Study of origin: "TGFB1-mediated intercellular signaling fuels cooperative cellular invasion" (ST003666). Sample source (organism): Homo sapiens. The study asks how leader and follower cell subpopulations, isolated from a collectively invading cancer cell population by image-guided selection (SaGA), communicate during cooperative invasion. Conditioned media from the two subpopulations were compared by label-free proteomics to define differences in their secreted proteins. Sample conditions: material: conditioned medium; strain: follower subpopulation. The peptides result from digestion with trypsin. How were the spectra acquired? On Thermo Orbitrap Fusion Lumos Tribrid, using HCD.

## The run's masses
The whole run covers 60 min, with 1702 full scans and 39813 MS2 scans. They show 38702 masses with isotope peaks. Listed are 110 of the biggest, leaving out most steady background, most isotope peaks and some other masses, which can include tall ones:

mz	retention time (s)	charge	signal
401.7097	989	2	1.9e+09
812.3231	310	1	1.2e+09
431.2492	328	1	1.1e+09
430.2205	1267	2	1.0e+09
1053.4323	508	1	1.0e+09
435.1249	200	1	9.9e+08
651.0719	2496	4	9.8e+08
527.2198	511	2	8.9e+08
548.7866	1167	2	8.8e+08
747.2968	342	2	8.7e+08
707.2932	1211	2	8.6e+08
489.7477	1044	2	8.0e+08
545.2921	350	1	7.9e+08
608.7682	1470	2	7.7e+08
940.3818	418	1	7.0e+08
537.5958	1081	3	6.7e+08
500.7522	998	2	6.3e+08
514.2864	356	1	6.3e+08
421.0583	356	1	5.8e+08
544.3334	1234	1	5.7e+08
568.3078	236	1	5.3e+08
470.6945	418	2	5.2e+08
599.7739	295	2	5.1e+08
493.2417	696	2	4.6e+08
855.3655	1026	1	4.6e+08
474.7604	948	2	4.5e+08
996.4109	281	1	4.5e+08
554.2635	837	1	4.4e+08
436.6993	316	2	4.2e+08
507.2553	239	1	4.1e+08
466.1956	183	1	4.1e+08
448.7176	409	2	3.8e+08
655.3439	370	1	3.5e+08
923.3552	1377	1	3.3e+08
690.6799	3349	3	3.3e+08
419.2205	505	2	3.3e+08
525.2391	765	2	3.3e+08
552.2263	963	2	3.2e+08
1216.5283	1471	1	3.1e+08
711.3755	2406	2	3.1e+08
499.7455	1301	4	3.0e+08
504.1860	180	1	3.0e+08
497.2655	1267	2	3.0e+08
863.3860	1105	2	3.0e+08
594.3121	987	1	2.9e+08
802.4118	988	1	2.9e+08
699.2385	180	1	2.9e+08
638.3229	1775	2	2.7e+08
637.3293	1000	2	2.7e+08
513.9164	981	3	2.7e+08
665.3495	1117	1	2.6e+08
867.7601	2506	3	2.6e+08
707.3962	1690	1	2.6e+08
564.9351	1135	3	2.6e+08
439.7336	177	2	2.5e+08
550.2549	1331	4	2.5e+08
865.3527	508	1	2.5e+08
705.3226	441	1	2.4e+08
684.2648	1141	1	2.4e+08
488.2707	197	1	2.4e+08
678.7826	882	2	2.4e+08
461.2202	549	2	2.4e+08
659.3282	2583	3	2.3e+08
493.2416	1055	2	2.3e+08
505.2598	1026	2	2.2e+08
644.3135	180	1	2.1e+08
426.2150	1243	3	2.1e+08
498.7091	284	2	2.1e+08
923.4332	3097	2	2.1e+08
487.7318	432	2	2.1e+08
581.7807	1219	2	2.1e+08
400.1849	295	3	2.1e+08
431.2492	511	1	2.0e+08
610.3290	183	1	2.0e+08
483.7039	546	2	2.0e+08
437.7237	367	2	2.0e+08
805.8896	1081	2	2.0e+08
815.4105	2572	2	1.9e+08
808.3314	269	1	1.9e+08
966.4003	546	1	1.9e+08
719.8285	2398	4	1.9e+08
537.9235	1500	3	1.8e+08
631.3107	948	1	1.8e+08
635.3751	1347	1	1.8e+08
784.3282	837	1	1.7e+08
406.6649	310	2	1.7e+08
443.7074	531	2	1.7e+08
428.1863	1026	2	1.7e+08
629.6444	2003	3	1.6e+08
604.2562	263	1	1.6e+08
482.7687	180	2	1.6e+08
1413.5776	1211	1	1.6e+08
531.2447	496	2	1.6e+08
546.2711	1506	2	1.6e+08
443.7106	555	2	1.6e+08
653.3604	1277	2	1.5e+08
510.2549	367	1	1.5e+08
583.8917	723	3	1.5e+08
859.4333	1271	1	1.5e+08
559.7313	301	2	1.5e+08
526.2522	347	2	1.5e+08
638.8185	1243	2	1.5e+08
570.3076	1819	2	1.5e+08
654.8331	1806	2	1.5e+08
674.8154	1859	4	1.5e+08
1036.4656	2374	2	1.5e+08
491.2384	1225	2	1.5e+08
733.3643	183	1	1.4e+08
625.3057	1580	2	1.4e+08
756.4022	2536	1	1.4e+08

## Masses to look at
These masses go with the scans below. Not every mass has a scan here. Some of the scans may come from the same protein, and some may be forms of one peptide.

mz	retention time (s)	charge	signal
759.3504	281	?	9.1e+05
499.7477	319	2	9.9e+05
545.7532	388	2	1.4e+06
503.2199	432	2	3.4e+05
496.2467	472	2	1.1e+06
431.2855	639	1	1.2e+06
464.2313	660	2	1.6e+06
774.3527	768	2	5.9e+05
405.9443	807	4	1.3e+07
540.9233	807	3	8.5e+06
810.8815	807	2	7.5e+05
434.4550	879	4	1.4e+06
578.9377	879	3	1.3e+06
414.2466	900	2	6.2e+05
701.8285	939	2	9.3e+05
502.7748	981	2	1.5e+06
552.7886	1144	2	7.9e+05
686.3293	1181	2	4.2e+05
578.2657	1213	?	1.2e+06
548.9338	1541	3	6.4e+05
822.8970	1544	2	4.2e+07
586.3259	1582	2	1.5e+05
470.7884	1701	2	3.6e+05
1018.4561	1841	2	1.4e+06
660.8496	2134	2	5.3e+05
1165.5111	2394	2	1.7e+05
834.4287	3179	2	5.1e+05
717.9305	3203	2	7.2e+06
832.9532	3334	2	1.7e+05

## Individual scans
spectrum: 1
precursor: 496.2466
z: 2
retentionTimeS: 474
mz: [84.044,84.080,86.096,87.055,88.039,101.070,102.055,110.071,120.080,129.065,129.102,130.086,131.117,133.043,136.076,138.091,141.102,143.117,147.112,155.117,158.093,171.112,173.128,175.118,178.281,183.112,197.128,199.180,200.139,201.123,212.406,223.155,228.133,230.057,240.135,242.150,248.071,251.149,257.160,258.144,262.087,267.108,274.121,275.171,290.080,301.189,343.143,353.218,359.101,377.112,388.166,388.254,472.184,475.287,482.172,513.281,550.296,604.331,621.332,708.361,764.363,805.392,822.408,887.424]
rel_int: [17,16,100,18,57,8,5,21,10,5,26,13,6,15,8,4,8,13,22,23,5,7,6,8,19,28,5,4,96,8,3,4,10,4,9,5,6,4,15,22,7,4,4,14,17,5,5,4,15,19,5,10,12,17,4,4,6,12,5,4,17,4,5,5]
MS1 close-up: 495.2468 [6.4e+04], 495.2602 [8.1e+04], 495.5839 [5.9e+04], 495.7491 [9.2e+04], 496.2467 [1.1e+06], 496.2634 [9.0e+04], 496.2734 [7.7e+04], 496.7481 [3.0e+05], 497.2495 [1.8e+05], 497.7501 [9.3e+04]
Peptide candidates:
- NLC[Carbamidomethyl]ESLQK | confident
Fragment assignments: y1 at 147.112 | y2 at 275.171 | y3 at 388.254 | y4 at 475.287 | y5 at 604.331 | y6 at 764.363 | b2 at 228.133 | b3 at 388.166 | y1-H2O at 129.102 | y1-NH3 at 130.086 | y2-H2O at 257.160 | y2-NH3 at 258.144 | a1 at 87.055 | a2 at 200.139 | internal-SL-CO at 173.128 | internal-SL-H2O at 183.112 | internal-SL at 201.123 | internal-LQ at 242.150 | internal-C[Carbamidomethyl]E-CO at 262.087 | internal-LC[Carbamidomethyl] at 274.121 | internal-C[Carbamidomethyl]E at 290.080 | internal-C[Carbamidomethyl]ES-H2O at 359.101 | internal-C[Carbamidomethyl]ES at 377.112 | E-H2O immonium at 84.044 | K-NH3 immonium at 84.080 | L/I immonium at 86.096 | Q immonium at 101.070 | E immonium at 102.055 | C(cam) immonium at 133.043

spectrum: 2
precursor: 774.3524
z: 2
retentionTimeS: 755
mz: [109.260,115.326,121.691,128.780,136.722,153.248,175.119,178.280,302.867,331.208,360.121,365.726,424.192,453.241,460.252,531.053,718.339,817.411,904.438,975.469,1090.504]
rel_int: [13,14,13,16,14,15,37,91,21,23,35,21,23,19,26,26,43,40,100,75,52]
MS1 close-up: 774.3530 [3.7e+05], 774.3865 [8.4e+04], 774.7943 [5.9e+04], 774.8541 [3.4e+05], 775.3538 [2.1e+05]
Peptide candidates:
- VGGPM[Oxidation]DASVEEEGVR | fairly confident
- VGGP[Oxidation]MDASVEEEGVR | doubtful
The peaks do not settle the modification site.
Fragment assignments (first sequence): y1 at 175.119 | y3 at 331.208 | y4 at 460.252 | y6 at 718.339 | y7 at 817.411 | y8 at 904.438 | y9 at 975.469 | y10 at 1090.504 | internal-PM[Oxidation]D at 360.121

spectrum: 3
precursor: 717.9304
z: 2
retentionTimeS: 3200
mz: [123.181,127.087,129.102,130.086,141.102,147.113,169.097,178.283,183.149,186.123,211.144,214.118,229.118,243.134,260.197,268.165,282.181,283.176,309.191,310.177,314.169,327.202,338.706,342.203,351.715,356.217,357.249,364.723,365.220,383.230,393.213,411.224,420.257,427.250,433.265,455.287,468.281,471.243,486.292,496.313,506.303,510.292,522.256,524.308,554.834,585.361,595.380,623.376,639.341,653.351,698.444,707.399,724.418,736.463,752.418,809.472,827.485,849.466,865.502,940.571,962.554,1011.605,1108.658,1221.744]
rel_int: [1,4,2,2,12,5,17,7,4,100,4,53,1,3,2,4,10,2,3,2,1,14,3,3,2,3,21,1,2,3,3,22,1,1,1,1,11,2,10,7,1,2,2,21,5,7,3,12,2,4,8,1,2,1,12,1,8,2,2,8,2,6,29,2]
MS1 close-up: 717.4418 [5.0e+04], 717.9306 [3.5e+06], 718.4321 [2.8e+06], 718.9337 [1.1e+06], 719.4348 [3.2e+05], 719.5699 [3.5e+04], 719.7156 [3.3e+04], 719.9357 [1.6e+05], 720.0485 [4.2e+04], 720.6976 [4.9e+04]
Peptide candidates:
- NVIPALELVEPIK | confident
Fragment assignments: y1 at 147.113 | y2 at 260.197 | y3 at 357.249 | y4 at 486.292 | y5 at 585.361 | y6 at 698.444 | y7 at 827.485 | y8 at 940.571 | y9 at 1011.605 | y9²⁺ at 506.303 | y10 at 1108.658 | y10²⁺ at 554.834 | y11 at 1221.744 | b2 at 214.118 | b3 at 327.202 | y1-H2O at 129.102 | y1-NH3 at 130.086 | y4-H2O at 468.281 | y7-H2O at 809.472 | b3-H2O at 309.191 | b3-NH3 at 310.177 | a2 at 186.123 | internal-PA-CO at 141.102 | internal-PA at 169.097 | internal-IP-CO at 183.149 | internal-IP at 211.144 | internal-VE at 229.118 | internal-LE at 243.134 | internal-IPA at 282.181 | internal-ALE at 314.169 | internal-ELV at 342.203 | internal-LEL at 356.217 | internal-PALE at 411.224 | internal-LELV at 455.287 | internal-ELVE at 471.243 | internal-PALEL at 524.308 | internal-PALELV at 623.376

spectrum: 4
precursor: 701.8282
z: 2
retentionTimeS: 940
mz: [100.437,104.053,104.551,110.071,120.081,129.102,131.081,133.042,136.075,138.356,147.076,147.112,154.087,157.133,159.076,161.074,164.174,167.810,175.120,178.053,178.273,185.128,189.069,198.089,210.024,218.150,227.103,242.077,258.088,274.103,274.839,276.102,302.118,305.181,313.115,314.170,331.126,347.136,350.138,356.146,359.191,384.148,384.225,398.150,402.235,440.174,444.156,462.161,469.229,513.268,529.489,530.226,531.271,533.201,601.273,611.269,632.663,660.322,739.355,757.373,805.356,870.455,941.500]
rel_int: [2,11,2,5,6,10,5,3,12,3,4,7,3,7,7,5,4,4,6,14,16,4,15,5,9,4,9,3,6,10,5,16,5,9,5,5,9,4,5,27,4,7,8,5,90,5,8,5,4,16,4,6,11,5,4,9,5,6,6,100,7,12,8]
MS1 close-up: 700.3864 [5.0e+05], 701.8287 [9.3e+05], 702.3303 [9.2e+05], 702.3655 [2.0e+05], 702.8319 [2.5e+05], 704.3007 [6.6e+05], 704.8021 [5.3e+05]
Peptide candidates:
- MGSADALPEEPSAK | confident
Fragment assignments: y1 at 147.112 | y2 at 218.150 | y3 at 305.181 | y4 at 402.235 | y5 at 531.271 | y6 at 660.322 | y7 at 757.373 | y8 at 870.455 | y9 at 941.500 | b2 at 189.069 | b3 at 276.102 | b4 at 347.136 | b5 at 462.161 | b6 at 533.201 | y1-H2O at 129.102 | y4-H2O at 384.225 | y5-H2O at 513.268 | y7-H2O at 739.355 | b3-H2O at 258.088 | b5-H2O at 444.156 | a2 at 161.074 | internal-SA-CO at 131.081 | internal-AL-CO at 157.133 | internal-SA at 159.076 | internal-AL at 185.128 | internal-PE at 227.103 | internal-SAD at 274.103 | internal-GSAD at 331.126 | internal-PEE at 356.146 | internal-LPEE at 469.229 | internal-PEEPSA at 611.269 | M immonium at 104.053

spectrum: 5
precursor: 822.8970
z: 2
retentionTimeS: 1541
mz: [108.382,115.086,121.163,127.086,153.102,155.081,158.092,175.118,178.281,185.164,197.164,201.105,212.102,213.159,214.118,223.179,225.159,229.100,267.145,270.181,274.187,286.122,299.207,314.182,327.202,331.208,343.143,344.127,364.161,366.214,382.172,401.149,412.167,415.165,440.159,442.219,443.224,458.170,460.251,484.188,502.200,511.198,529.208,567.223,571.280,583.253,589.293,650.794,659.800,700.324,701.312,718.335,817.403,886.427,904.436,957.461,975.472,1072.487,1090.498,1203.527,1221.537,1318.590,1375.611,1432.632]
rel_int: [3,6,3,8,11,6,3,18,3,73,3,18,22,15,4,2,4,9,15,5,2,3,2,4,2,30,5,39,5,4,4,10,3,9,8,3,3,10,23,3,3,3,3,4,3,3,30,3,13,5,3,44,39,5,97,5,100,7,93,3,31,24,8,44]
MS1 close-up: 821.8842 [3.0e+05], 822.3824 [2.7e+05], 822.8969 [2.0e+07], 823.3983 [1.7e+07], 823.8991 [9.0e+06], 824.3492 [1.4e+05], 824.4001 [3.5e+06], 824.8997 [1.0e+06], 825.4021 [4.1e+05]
Against scan 2, the neutral mass is about 97.09 Da heavier. Recurring here: that scan's y1, y3, y4, y6, y7, y8, y9 and y10.
Peptide candidates:
- LVGGPMDASVEEEGVR | confident
Fragment assignments: y1 at 175.118 | y2 at 274.187 | y3 at 331.208 | y4 at 460.251 | y5 at 589.293 | y6 at 718.335 | y7 at 817.403 | y8 at 904.436 | y9 at 975.472 | y10 at 1090.498 | y11 at 1221.537 | y12 at 1318.590 | y12²⁺ at 659.800 | y13 at 1375.611 | y14 at 1432.632 | b2 at 213.159 | b3 at 270.181 | b4 at 327.202 | y1-NH3 at 158.092 | y3-NH3 at 314.182 | y4-NH3 at 443.224 | y5-H2O at 571.280 | y6-H2O at 700.324 | y6-NH3 at 701.312 | y8-H2O at 886.427 | y9-H2O at 957.461 | y10-H2O at 1072.487 | y11-H2O at 1203.527 | y12-H2O²⁺ at 650.794 | a2 at 185.164 | a4 at 299.207 | internal-GP-CO at 127.086 | internal-GP at 155.081 | internal-PM-CO at 201.105 | internal-GGP at 212.102 | internal-VGG at 214.118 | internal-PM at 229.100 | internal-GPM at 286.122 | internal-GGPM at 343.143 | internal-PMD at 344.127 | internal-GPMD at 401.149 | internal-PMDA at 415.165

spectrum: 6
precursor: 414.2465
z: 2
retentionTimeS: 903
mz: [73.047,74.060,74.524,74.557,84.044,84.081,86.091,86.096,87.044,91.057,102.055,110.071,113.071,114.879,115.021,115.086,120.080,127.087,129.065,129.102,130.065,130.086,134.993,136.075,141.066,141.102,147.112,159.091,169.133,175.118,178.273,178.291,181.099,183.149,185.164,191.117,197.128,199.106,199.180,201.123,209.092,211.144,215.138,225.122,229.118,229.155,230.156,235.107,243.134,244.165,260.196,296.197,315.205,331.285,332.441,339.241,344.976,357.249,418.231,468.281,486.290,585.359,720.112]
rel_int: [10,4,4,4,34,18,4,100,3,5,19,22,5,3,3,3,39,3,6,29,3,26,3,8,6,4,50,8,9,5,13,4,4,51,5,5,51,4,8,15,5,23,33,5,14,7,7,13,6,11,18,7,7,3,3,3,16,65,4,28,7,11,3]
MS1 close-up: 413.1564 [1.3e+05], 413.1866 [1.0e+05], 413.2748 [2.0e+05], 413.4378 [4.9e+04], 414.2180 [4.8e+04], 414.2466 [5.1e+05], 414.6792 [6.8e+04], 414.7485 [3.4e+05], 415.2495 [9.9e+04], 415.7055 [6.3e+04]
Against scan 3, the neutral mass is about 607.37 Da lighter. The peaks in common include that scan's y1, y2, y3, y4 and y5.
Peptide candidates:
- ELVEPIK | confident
Fragment assignments: y1 at 147.112 | y2 at 260.196 | y3 at 357.249 | y4 at 486.290 | y5 at 585.359 | b2 at 243.134 | y1-H2O at 129.102 | y1-NH3 at 130.086 | y3-H2O at 339.241 | y4-H2O at 468.281 | b2-H2O at 225.122 | a1 at 102.055 | a2 at 215.138 | internal-PI-CO at 183.149 | internal-VE-CO at 201.123 | internal-PI at 211.144 | internal-VE at 229.118 | E-H2O immonium at 84.044 | K-NH3 immonium at 84.081 | L/I immonium at 86.096

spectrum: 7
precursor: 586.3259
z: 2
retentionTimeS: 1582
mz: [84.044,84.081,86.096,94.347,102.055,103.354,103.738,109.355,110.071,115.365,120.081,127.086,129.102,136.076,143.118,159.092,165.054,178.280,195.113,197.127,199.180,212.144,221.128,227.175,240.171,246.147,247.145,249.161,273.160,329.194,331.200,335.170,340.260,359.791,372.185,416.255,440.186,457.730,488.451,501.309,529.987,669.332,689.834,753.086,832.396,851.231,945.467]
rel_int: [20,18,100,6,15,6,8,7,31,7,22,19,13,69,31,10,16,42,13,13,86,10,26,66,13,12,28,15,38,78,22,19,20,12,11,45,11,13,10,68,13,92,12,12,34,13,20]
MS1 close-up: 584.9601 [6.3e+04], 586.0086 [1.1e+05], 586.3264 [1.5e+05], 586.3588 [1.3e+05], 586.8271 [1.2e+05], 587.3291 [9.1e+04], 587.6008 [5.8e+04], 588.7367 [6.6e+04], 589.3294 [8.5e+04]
Peptide candidates:
- LLLYPQDGPR | tentative
Fragment assignments: y3 at 329.194 | y6 at 669.332 | y6²⁺ at 335.170 | y7 at 832.396 | b2 at 227.175 | b3 at 340.260 | a2 at 199.180 | Q-NH3 immonium at 84.044 | L/I immonium at 86.096 | Y immonium at 136.076

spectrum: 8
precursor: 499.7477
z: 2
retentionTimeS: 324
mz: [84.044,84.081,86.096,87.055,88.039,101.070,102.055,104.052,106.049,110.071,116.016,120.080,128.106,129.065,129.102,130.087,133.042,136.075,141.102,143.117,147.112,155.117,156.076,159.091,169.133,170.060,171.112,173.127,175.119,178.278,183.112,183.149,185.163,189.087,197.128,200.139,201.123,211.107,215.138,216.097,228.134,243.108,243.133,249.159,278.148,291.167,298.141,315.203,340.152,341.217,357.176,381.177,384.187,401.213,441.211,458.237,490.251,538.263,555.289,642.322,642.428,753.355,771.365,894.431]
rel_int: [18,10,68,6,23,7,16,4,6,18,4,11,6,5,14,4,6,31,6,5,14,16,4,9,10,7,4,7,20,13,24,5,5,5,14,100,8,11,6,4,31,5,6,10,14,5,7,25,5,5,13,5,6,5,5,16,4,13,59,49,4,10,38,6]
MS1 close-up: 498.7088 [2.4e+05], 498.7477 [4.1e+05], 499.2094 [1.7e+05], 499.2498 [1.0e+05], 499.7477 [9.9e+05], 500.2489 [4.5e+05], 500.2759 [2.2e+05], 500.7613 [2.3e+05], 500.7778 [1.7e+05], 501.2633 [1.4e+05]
Peptide candidates:
- NLESPGPER | confident
Fragment assignments: y1 at 175.119 | y3 at 401.213 | y4 at 458.237 | y5 at 555.289 | y5²⁺ at 278.148 | y6 at 642.322 | y7 at 771.365 | b2 at 228.134 | b3 at 357.176 | y3-NH3 at 384.187 | y4-NH3 at 441.211 | y5-NH3 at 538.263 | y7-H2O at 753.355 | b2-NH3 at 211.107 | b3-NH3 at 340.152 | a1 at 87.055 | a2 at 200.139 | internal-LE-CO at 215.138 | internal-LE at 243.133 | internal-PGPE at 381.177 | E-H2O immonium at 84.044 | L/I immonium at 86.096 | E immonium at 102.055

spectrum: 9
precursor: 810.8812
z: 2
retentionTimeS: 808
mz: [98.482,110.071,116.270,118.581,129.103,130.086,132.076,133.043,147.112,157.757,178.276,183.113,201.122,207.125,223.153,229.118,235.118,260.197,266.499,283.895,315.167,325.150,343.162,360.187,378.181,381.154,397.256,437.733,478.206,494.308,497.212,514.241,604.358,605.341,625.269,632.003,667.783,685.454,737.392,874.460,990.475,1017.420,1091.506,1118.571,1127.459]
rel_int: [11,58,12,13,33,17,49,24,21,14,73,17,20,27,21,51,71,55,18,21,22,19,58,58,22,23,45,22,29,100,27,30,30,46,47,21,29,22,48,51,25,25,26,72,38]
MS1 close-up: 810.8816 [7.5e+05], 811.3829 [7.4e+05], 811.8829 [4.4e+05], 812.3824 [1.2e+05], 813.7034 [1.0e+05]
Peptide candidates:
- LDNC[Carbamidomethyl]PFHDQPHLK | confident
Fragment assignments: y1 at 147.112 | y2 at 260.197 | y3 at 397.256 | y4 at 494.308 | y6 at 737.392 | y7 at 874.460 | y7²⁺ at 437.733 | y9 at 1118.571 | b2 at 229.118 | b3 at 343.162 | b9 at 1127.459 | y1-H2O at 129.103 | y1-NH3 at 130.086 | y5-NH3 at 605.341 | b3-H2O at 325.150 | a2 at 201.122 | a3 at 315.167 | internal-PH-CO at 207.125 | internal-PH at 235.118 | internal-HDQ at 381.154 | internal-HDQP at 478.206 | internal-PFHD at 497.212 | internal-PFHDQ at 625.269 | H immonium at 110.071 | C(cam) immonium at 133.043

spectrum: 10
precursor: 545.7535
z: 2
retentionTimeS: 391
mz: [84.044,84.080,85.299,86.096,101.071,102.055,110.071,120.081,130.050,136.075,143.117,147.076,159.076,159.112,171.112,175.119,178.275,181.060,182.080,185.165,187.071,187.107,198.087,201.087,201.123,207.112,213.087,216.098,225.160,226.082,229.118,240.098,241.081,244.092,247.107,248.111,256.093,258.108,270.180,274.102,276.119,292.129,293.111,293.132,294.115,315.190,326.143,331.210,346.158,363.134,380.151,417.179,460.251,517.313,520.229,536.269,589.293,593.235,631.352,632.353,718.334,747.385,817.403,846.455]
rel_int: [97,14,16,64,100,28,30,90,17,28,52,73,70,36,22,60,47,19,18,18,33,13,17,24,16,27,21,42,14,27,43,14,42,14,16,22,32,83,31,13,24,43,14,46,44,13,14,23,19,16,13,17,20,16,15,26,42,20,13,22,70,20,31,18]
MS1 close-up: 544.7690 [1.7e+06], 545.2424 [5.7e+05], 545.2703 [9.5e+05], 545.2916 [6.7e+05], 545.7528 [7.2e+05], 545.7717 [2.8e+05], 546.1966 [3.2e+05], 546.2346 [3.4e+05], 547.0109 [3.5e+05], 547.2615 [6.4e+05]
Against scan 5, this peptide measures about 554.29 Da lighter. Shared peaks include that scan's y1, y3, y4, y5, y6 and y7.
Peptide candidates:
- DASVEEEGVR | confident
Fragment assignments: y1 at 175.119 | y3 at 331.210 | y4 at 460.251 | y5 at 589.293 | y6 at 718.334 | y7 at 817.403 | b2 at 187.071 | b3 at 274.102 | b3-H2O at 256.093 | a2 at 159.076 | E-H2O immonium at 84.044 | E immonium at 102.055

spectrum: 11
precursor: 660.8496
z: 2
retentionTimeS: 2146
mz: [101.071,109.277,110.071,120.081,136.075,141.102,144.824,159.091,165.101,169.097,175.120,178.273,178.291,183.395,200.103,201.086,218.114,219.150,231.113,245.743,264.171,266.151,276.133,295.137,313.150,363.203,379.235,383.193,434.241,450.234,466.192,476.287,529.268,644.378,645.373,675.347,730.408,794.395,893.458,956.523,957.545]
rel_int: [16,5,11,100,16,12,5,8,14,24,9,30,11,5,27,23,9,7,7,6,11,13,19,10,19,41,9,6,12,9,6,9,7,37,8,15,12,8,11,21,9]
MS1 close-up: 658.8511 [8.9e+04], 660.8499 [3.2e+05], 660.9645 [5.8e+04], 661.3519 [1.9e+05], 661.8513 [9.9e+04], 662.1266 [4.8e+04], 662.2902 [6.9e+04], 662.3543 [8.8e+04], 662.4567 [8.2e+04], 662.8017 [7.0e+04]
Peptide candidates:
- APLPPPAPSQFQA | confident
Fragment assignments: y2 at 218.114 | b2 at 169.097 | b4 at 379.235 | b5 at 476.287 | b7 at 644.378 | b10 at 956.523 | y2-H2O at 200.103 | y2-NH3 at 201.086 | b3-H2O at 264.171 | a2 at 141.102 | internal-PPA at 266.151 | internal-QF at 276.133 | internal-PSQ at 313.150 | internal-PPPA at 363.203 | internal-PPAPS at 450.234 | Q immonium at 101.071 | F immonium at 120.081

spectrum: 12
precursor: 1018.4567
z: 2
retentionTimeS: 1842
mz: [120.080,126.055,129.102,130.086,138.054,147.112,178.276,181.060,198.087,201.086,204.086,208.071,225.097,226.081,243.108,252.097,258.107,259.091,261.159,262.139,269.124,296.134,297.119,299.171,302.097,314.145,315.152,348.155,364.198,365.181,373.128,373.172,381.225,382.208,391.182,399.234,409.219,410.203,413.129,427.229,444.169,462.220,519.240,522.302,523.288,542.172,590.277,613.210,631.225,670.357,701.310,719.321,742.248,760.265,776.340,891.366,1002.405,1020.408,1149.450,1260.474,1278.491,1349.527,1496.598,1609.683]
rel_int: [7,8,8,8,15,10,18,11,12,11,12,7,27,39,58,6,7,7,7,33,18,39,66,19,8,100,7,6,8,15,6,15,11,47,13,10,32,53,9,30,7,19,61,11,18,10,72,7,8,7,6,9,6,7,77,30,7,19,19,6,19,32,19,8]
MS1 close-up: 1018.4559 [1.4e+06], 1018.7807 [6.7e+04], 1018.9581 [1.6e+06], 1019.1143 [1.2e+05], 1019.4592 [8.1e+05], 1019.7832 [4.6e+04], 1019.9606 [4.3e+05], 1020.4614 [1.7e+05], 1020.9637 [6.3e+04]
Peptide candidates:
- QNALLFAEEEDGEAGAEDK | confident
Fragment assignments: y1 at 147.112 | y2 at 262.139 | y3 at 391.182 | y4 at 462.220 | y5 at 519.240 | y6 at 590.277 | y7 at 719.321 | y8 at 776.340 | y9 at 891.366 | y10 at 1020.408 | y11 at 1149.450 | y12 at 1278.491 | y13 at 1349.527 | y14 at 1496.598 | y15 at 1609.683 | b2 at 243.108 | b3 at 314.145 | b4 at 427.229 | y1-H2O at 129.102 | y1-NH3 at 130.086 | y3-H2O at 373.172 | y7-H2O at 701.310 | y10-H2O at 1002.405 | y12-H2O at 1260.474 | b2-H2O at 225.097 | b2-NH3 at 226.081 | b3-H2O at 296.134 | b3-NH3 at 297.119 | b4-H2O at 409.219 | b4-NH3 at 410.203 | b5-H2O at 522.302 | b5-NH3 at 523.288 | b6-NH3 at 670.357 | a4 at 399.234 | internal-AE at 201.086 | internal-GEA at 258.107 | internal-EE at 259.091 | internal-LF at 261.159 | internal-NAL at 299.171 | internal-EDG at 302.097 | internal-FAE at 348.155 | F immonium at 120.080

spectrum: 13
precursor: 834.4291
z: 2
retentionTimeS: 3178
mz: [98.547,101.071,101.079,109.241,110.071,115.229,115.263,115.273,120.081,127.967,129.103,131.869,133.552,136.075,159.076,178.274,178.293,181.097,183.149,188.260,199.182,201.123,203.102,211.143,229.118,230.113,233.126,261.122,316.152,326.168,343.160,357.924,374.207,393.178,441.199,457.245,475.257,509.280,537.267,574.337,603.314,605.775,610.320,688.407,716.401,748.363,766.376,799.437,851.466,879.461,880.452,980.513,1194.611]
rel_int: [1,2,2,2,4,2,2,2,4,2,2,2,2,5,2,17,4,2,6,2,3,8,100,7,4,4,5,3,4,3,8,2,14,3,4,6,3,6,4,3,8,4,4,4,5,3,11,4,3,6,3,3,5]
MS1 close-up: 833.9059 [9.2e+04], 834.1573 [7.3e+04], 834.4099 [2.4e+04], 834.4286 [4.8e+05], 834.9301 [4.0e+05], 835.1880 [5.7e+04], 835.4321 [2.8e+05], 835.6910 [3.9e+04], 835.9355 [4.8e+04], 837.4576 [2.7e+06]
Peptide candidates:
- YPLYTQITVDIGTPS | confident
Fragment assignments: y2 at 203.102 | b2 at 261.122 | b3 at 374.207 | b4 at 537.267 | b6 at 766.376 | b7 at 879.461 | b8 at 980.513 | b10 at 1194.611 | y4-H2O at 343.160 | b6-H2O at 748.363 | a2 at 233.126 | a7 at 851.466 | internal-GT at 159.076 | internal-PL-CO at 183.149 | internal-TV at 201.123 | internal-PL at 211.143 | internal-DI at 229.118 | internal-TQ at 230.113 | internal-TVD at 316.152 | internal-YTQ at 393.178 | internal-PLYT at 475.257 | internal-PLYTQ at 603.314 | internal-PLYTQI at 716.401 | Q immonium at 101.071 | Y immonium at 136.075

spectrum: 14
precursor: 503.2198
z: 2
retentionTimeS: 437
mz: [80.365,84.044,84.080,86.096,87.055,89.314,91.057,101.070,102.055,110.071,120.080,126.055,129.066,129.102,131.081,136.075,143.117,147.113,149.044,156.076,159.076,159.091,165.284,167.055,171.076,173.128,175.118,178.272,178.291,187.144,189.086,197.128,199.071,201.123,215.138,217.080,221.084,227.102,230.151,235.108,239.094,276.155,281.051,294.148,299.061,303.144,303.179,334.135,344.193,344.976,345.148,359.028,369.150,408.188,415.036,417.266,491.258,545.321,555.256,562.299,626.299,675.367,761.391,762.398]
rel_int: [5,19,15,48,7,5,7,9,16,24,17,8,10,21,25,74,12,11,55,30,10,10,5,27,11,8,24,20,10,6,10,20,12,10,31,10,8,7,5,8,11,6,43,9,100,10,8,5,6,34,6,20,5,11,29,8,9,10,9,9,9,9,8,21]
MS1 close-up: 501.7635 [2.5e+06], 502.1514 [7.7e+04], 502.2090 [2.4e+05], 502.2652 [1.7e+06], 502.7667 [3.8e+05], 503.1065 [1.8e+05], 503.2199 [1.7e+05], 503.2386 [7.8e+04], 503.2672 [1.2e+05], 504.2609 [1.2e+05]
Peptide candidates:
- ESYAFNM[Oxidation]K | fairly confident
Fragment assignments: y1 at 147.113 | y2 at 294.148 | y3 at 408.188 | y4 at 555.256 | y5 at 626.299 | b2 at 217.080 | y1-H2O at 129.102 | y2-CH4SO at 230.151 | y3-CH4SO at 344.193 | y4-CH4SO at 491.258 | y5-CH4SO at 562.299 | b2-H2O at 199.071 | a1 at 102.055 | a2 at 189.086 | E-H2O immonium at 84.044 | K-NH3 immonium at 84.080 | N immonium at 87.055 | F immonium at 120.080 | Y immonium at 136.075

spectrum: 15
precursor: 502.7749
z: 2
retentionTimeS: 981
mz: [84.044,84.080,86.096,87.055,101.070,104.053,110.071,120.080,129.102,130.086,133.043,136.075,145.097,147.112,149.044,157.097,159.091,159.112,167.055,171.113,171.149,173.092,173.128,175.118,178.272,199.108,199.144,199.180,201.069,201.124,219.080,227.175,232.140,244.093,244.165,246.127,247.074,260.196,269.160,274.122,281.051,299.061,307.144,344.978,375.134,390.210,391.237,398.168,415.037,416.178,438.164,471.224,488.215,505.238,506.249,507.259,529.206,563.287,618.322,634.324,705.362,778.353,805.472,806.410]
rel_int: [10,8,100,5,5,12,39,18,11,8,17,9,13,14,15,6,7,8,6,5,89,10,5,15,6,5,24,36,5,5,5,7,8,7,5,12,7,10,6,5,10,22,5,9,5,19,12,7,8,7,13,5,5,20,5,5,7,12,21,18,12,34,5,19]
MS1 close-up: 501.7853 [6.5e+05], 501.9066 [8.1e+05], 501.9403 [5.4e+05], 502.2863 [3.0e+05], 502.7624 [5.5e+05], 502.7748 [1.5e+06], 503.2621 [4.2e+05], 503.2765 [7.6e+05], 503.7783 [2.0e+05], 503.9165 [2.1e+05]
Peptide candidates:
- VVTAAGDMLK | confident
Fragment assignments: y1 at 147.112 | y2 at 260.196 | y3 at 391.237 | y5 at 563.287 | y6 at 634.324 | y7 at 705.362 | y8 at 806.410 | b2 at 199.144 | y1-H2O at 129.102 | y1-NH3 at 130.086 | a2 at 171.149 | internal-AGD at 244.093 | internal-AGDM at 375.134 | K-NH3 immonium at 84.080 | L/I immonium at 86.096 | M immonium at 104.053

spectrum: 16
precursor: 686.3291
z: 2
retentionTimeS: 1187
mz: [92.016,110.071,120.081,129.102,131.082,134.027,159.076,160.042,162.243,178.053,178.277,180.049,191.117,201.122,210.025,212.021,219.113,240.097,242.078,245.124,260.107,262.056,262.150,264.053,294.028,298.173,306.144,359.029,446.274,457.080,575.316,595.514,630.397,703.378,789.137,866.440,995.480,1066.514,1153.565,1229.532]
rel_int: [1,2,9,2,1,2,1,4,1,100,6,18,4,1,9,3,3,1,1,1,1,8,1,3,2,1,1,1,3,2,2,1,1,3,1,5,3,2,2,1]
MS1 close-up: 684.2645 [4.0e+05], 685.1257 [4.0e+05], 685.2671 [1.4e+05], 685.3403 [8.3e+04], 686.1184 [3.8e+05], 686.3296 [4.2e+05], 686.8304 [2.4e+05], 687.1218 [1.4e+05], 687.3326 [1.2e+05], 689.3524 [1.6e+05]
Peptide candidates:
- FASAEYQEALSR | confident
Fragment assignments: y2 at 262.150 | y4 at 446.274 | y5 at 575.316 | y6 at 703.378 | y7 at 866.440 | y8 at 995.480 | y9 at 1066.514 | y10 at 1153.565 | b2 at 219.113 | b3 at 306.144 | y2-NH3 at 245.124 | a2 at 191.117 | F immonium at 120.081

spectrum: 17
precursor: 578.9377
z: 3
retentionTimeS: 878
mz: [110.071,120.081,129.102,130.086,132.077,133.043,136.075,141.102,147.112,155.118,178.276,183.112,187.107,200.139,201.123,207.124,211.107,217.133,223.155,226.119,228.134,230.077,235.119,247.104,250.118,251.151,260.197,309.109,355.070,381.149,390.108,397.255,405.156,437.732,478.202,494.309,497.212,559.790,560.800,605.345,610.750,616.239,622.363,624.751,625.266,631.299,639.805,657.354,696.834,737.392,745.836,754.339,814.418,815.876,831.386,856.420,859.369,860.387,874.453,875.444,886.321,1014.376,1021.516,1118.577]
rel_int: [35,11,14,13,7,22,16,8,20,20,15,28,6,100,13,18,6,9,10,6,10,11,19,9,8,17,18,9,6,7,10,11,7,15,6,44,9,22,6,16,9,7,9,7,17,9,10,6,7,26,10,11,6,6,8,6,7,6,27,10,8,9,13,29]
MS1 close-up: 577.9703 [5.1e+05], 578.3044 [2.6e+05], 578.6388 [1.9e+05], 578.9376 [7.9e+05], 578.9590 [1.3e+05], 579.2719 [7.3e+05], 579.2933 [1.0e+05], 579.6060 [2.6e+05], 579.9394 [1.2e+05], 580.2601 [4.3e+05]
Against scan 9, this peptide measures about 114.04 Da heavier. Shared peaks include that scan's y1, y2, y3, y4, y6, y7, y7²⁺ and y9.
Peptide candidates:
- NLDNC[Carbamidomethyl]PFHDQPHLK | confident
Fragment assignments: y1 at 147.112 | y2 at 260.197 | y3 at 397.255 | y4 at 494.309 | y5 at 622.363 | y6 at 737.392 | y7 at 874.453 | y7²⁺ at 437.732 | y8 at 1021.516 | y9 at 1118.577 | y9²⁺ at 559.790 | y10²⁺ at 639.805 | y11²⁺ at 696.834 | y12²⁺ at 754.339 | b2 at 228.134 | y1-H2O at 129.102 | y1-NH3 at 130.086 | y5-NH3 at 605.345 | y10-NH3²⁺ at 631.299 | b2-NH3 at 211.107 | a2 at 200.139 | internal-PH-CO at 207.124 | internal-HL-CO at 223.155 | internal-QP at 226.119 | internal-DN at 230.077 | internal-PH at 235.119 | internal-HL at 251.151 | internal-HDQ at 381.149 | internal-DNC[Carbamidomethyl] at 390.108 | internal-C[Carbamidomethyl]PF at 405.156 | internal-HDQP at 478.202 | internal-PFHD at 497.212 | H immonium at 110.071 | F immonium at 120.081 | C(cam) immonium at 133.043

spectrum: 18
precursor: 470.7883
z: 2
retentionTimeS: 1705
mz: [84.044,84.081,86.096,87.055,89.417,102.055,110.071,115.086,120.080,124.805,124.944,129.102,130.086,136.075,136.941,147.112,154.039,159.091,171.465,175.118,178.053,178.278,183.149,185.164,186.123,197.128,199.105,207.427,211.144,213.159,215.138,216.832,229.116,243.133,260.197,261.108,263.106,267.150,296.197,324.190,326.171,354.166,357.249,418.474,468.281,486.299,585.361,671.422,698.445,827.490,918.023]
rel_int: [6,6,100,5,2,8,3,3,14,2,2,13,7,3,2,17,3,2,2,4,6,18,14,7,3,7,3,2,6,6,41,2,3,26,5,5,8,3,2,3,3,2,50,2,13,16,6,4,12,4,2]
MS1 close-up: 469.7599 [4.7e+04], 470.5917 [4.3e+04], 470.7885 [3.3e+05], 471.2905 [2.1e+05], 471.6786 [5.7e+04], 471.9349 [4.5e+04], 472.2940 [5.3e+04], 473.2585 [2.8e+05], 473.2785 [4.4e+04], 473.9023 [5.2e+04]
Compared with scan 6, the neutral mass is about 113.08 Da heavier. Shared peaks include scan 6's y1, y2, y3 and y5.
Peptide candidates:
- LELVEPIK | confident
Fragment assignments: y1 at 147.112 | y2 at 260.197 | y3 at 357.249 | y5 at 585.361 | y6 at 698.445 | y7 at 827.490 | b2 at 243.133 | y1-H2O at 129.102 | y1-NH3 at 130.086 | y4-H2O at 468.281 | a2 at 215.138 | internal-PI-CO at 183.149 | internal-LV-CO at 185.164 | internal-PI at 211.144 | internal-LV at 213.159 | internal-VE at 229.116 | internal-VEP at 326.171 | E-H2O immonium at 84.044 | K-NH3 immonium at 84.081 | L/I immonium at 86.096 | E immonium at 102.055

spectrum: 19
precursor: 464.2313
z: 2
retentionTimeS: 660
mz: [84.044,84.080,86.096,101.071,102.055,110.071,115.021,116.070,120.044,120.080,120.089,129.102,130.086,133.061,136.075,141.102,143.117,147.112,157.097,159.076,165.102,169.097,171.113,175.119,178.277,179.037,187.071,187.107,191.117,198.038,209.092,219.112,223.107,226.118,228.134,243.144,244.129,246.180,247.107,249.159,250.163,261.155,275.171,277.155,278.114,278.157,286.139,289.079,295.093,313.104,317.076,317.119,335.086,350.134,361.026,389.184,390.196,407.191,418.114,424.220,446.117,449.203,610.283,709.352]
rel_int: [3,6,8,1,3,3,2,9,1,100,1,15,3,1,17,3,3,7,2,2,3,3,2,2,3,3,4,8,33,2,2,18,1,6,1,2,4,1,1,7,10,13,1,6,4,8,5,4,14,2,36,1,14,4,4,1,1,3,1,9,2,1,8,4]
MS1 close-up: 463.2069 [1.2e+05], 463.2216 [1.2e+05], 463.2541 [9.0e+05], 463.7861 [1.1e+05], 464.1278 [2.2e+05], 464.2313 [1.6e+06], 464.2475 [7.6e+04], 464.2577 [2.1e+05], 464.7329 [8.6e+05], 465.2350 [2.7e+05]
Peptide candidates:
- FAVGEYNK | confident
Fragment assignments: y1 at 147.112 | y2 at 261.155 | y3 at 424.220 | y5 at 610.283 | y6 at 709.352 | b2 at 219.112 | y1-H2O at 129.102 | y1-NH3 at 130.086 | y2-H2O at 243.144 | y2-NH3 at 244.129 | y3-NH3 at 407.191 | a2 at 191.117 | internal-AV-CO at 143.117 | internal-VG at 157.097 | internal-GE-CO at 159.076 | internal-AV at 171.113 | internal-GE at 187.071 | internal-AVG at 228.134 | internal-YN at 278.114 | internal-VGE at 286.139 | internal-GEY at 350.134 | internal-VGEY at 449.203 | E-H2O immonium at 84.044 | K-NH3 immonium at 84.080 | E immonium at 102.055 | F immonium at 120.080 | Y immonium at 136.075

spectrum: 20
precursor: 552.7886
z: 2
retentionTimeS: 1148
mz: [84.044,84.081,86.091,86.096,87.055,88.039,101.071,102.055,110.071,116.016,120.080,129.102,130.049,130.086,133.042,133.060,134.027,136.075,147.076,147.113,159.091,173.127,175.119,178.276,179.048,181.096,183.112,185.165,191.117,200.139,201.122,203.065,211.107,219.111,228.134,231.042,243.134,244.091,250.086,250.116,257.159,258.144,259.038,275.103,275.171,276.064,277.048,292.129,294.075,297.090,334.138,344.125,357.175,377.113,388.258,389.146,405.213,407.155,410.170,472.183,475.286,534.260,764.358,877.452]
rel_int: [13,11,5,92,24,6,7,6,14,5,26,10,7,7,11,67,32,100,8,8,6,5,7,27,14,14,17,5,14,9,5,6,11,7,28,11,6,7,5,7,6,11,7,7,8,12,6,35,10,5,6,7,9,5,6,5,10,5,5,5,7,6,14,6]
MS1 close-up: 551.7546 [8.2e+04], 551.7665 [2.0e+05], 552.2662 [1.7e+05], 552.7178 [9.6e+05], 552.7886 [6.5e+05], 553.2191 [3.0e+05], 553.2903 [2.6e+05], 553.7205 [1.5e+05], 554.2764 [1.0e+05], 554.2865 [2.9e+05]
Against scan 1, this peptide measures about 113.08 Da heavier. Shared peaks include that scan's y1, y2, y3, y4 and y6.
Peptide candidates:
- LNLC[Carbamidomethyl]ESLQK | confident
Fragment assignments: y1 at 147.113 | y2 at 275.171 | y3 at 388.258 | y4 at 475.286 | y6 at 764.358 | y7 at 877.452 | b2 at 228.134 | y1-H2O at 129.102 | y1-NH3 at 130.086 | y2-H2O at 257.159 | y2-NH3 at 258.144 | b2-NH3 at 211.107 | a2 at 200.139 | internal-C[Carbamidomethyl]ES at 377.113 | E-H2O immonium at 84.044 | K-NH3 immonium at 84.081 | L/I immonium at 86.096 | N immonium at 87.055 | Q immonium at 101.071 | E immonium at 102.055 | C(cam) immonium at 133.042

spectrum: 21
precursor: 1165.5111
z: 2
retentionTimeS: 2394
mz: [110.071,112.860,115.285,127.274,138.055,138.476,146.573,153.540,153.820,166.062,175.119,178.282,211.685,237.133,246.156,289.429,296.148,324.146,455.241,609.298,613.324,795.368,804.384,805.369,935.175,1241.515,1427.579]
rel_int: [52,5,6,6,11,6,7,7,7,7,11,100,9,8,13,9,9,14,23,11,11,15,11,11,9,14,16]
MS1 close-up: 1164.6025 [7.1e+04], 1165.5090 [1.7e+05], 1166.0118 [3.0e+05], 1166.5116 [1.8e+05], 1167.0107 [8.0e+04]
Peptide candidates:
- AFVHWYVGEGMEEGEFSEAR | fairly confident
Fragment assignments: y1 at 175.119 | y2 at 246.156 | y5 at 609.298 | y7 at 795.368 | y11 at 1241.515 | y13 at 1427.579 | b4 at 455.241 | b6 at 804.384 | internal-VH at 237.133 | internal-HW at 324.146 | H immonium at 110.071

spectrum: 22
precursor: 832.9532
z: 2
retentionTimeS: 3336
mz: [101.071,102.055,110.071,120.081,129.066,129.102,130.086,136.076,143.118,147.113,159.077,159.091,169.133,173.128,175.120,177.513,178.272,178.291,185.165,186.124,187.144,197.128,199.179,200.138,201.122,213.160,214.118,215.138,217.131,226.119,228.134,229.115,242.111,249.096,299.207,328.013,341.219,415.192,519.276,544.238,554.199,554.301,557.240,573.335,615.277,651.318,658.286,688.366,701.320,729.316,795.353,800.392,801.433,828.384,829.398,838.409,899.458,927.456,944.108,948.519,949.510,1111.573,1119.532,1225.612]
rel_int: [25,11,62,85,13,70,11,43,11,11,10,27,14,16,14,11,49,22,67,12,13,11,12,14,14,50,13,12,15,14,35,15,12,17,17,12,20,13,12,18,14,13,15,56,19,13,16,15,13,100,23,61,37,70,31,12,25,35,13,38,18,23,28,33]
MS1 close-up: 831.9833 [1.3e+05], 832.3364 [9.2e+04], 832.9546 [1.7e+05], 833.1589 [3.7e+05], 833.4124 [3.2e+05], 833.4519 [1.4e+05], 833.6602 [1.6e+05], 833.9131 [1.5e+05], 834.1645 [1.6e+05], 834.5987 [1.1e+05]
Peptide candidates:
- IVAGVNYFLDVELGR | confident
Fragment assignments: y1 at 175.120 | y5 at 573.335 | y6 at 688.366 | y7 at 801.433 | y8 at 948.519 | y9 at 1111.573 | y10 at 1225.612 | b2 at 213.160 | b4 at 341.219 | a2 at 185.165 | internal-VAG at 228.134 | E immonium at 102.055 | F immonium at 120.081 | Y immonium at 136.076

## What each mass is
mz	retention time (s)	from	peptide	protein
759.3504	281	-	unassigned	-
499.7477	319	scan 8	NLESPGPER	VGF
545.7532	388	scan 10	DASVEEEGVR	CST3
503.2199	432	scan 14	ESYAFNM[Oxidation]K	HSPA8 (or a close relative)
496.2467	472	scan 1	NLC[Carbamidomethyl]ESLQK	PSAP
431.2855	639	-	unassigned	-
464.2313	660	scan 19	FAVGEYNK	CST3
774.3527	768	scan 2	VGGPM[Oxidation]DASVEEEGVR (site uncertain)	CST3
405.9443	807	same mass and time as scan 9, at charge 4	LDNC[Carbamidomethyl]PFHDQPHLK	CST3
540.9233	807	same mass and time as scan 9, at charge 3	LDNC[Carbamidomethyl]PFHDQPHLK	CST3
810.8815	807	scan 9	LDNC[Carbamidomethyl]PFHDQPHLK	CST3
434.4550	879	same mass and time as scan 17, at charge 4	NLDNC[Carbamidomethyl]PFHDQPHLK	CST3
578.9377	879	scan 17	NLDNC[Carbamidomethyl]PFHDQPHLK	CST3
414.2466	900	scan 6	ELVEPIK	PSAP
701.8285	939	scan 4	MGSADALPEEPSAK	USP14
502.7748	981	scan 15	VVTAAGDMLK	PSAP
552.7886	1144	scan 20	LNLC[Carbamidomethyl]ESLQK	PSAP
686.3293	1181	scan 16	FASAEYQEALSR	GALNS
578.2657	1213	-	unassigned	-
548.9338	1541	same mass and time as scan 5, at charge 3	LVGGPMDASVEEEGVR	CST3
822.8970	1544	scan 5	LVGGPMDASVEEEGVR	CST3
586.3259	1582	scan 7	LLLYPQDGPR (uncertain)	PSAP, if the peptide is right
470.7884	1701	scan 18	LELVEPIK	PSAP
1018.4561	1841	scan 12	QNALLFAEEEDGEAGAEDK	VGF
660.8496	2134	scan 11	APLPPPAPSQFQA	VGF
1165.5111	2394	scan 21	AFVHWYVGEGMEEGEFSEAR	TUBA1A (or a close relative)
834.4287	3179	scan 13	YPLYTQITVDIGTPS	B4GALT1
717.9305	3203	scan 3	NVIPALELVEPIK	PSAP
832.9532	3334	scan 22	IVAGVNYFLDVELGR	CST3

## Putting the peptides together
- Scans 1, 3, 6, 15, 18 and 20: 6 peptides of Prosaposin (PSAP, P07602). These scans cover residues 69-78, 135-143 and 291-303 of its 524 residues. Scan 7 may belong here too.
- Scans 2, 5, 9, 10, 17, 19 and 22: 7 peptides of Cystatin-C (CST3, P01034). These scans cover residues 35-50, 55-62, 82-96 and 105-118 of its 146 residues.
- Scans 8, 11 and 12: 3 peptides of Neurosecretory protein VGF (VGF, O15240). These scans cover residues 196-204, 221-233 and 400-418 of its 615 residues.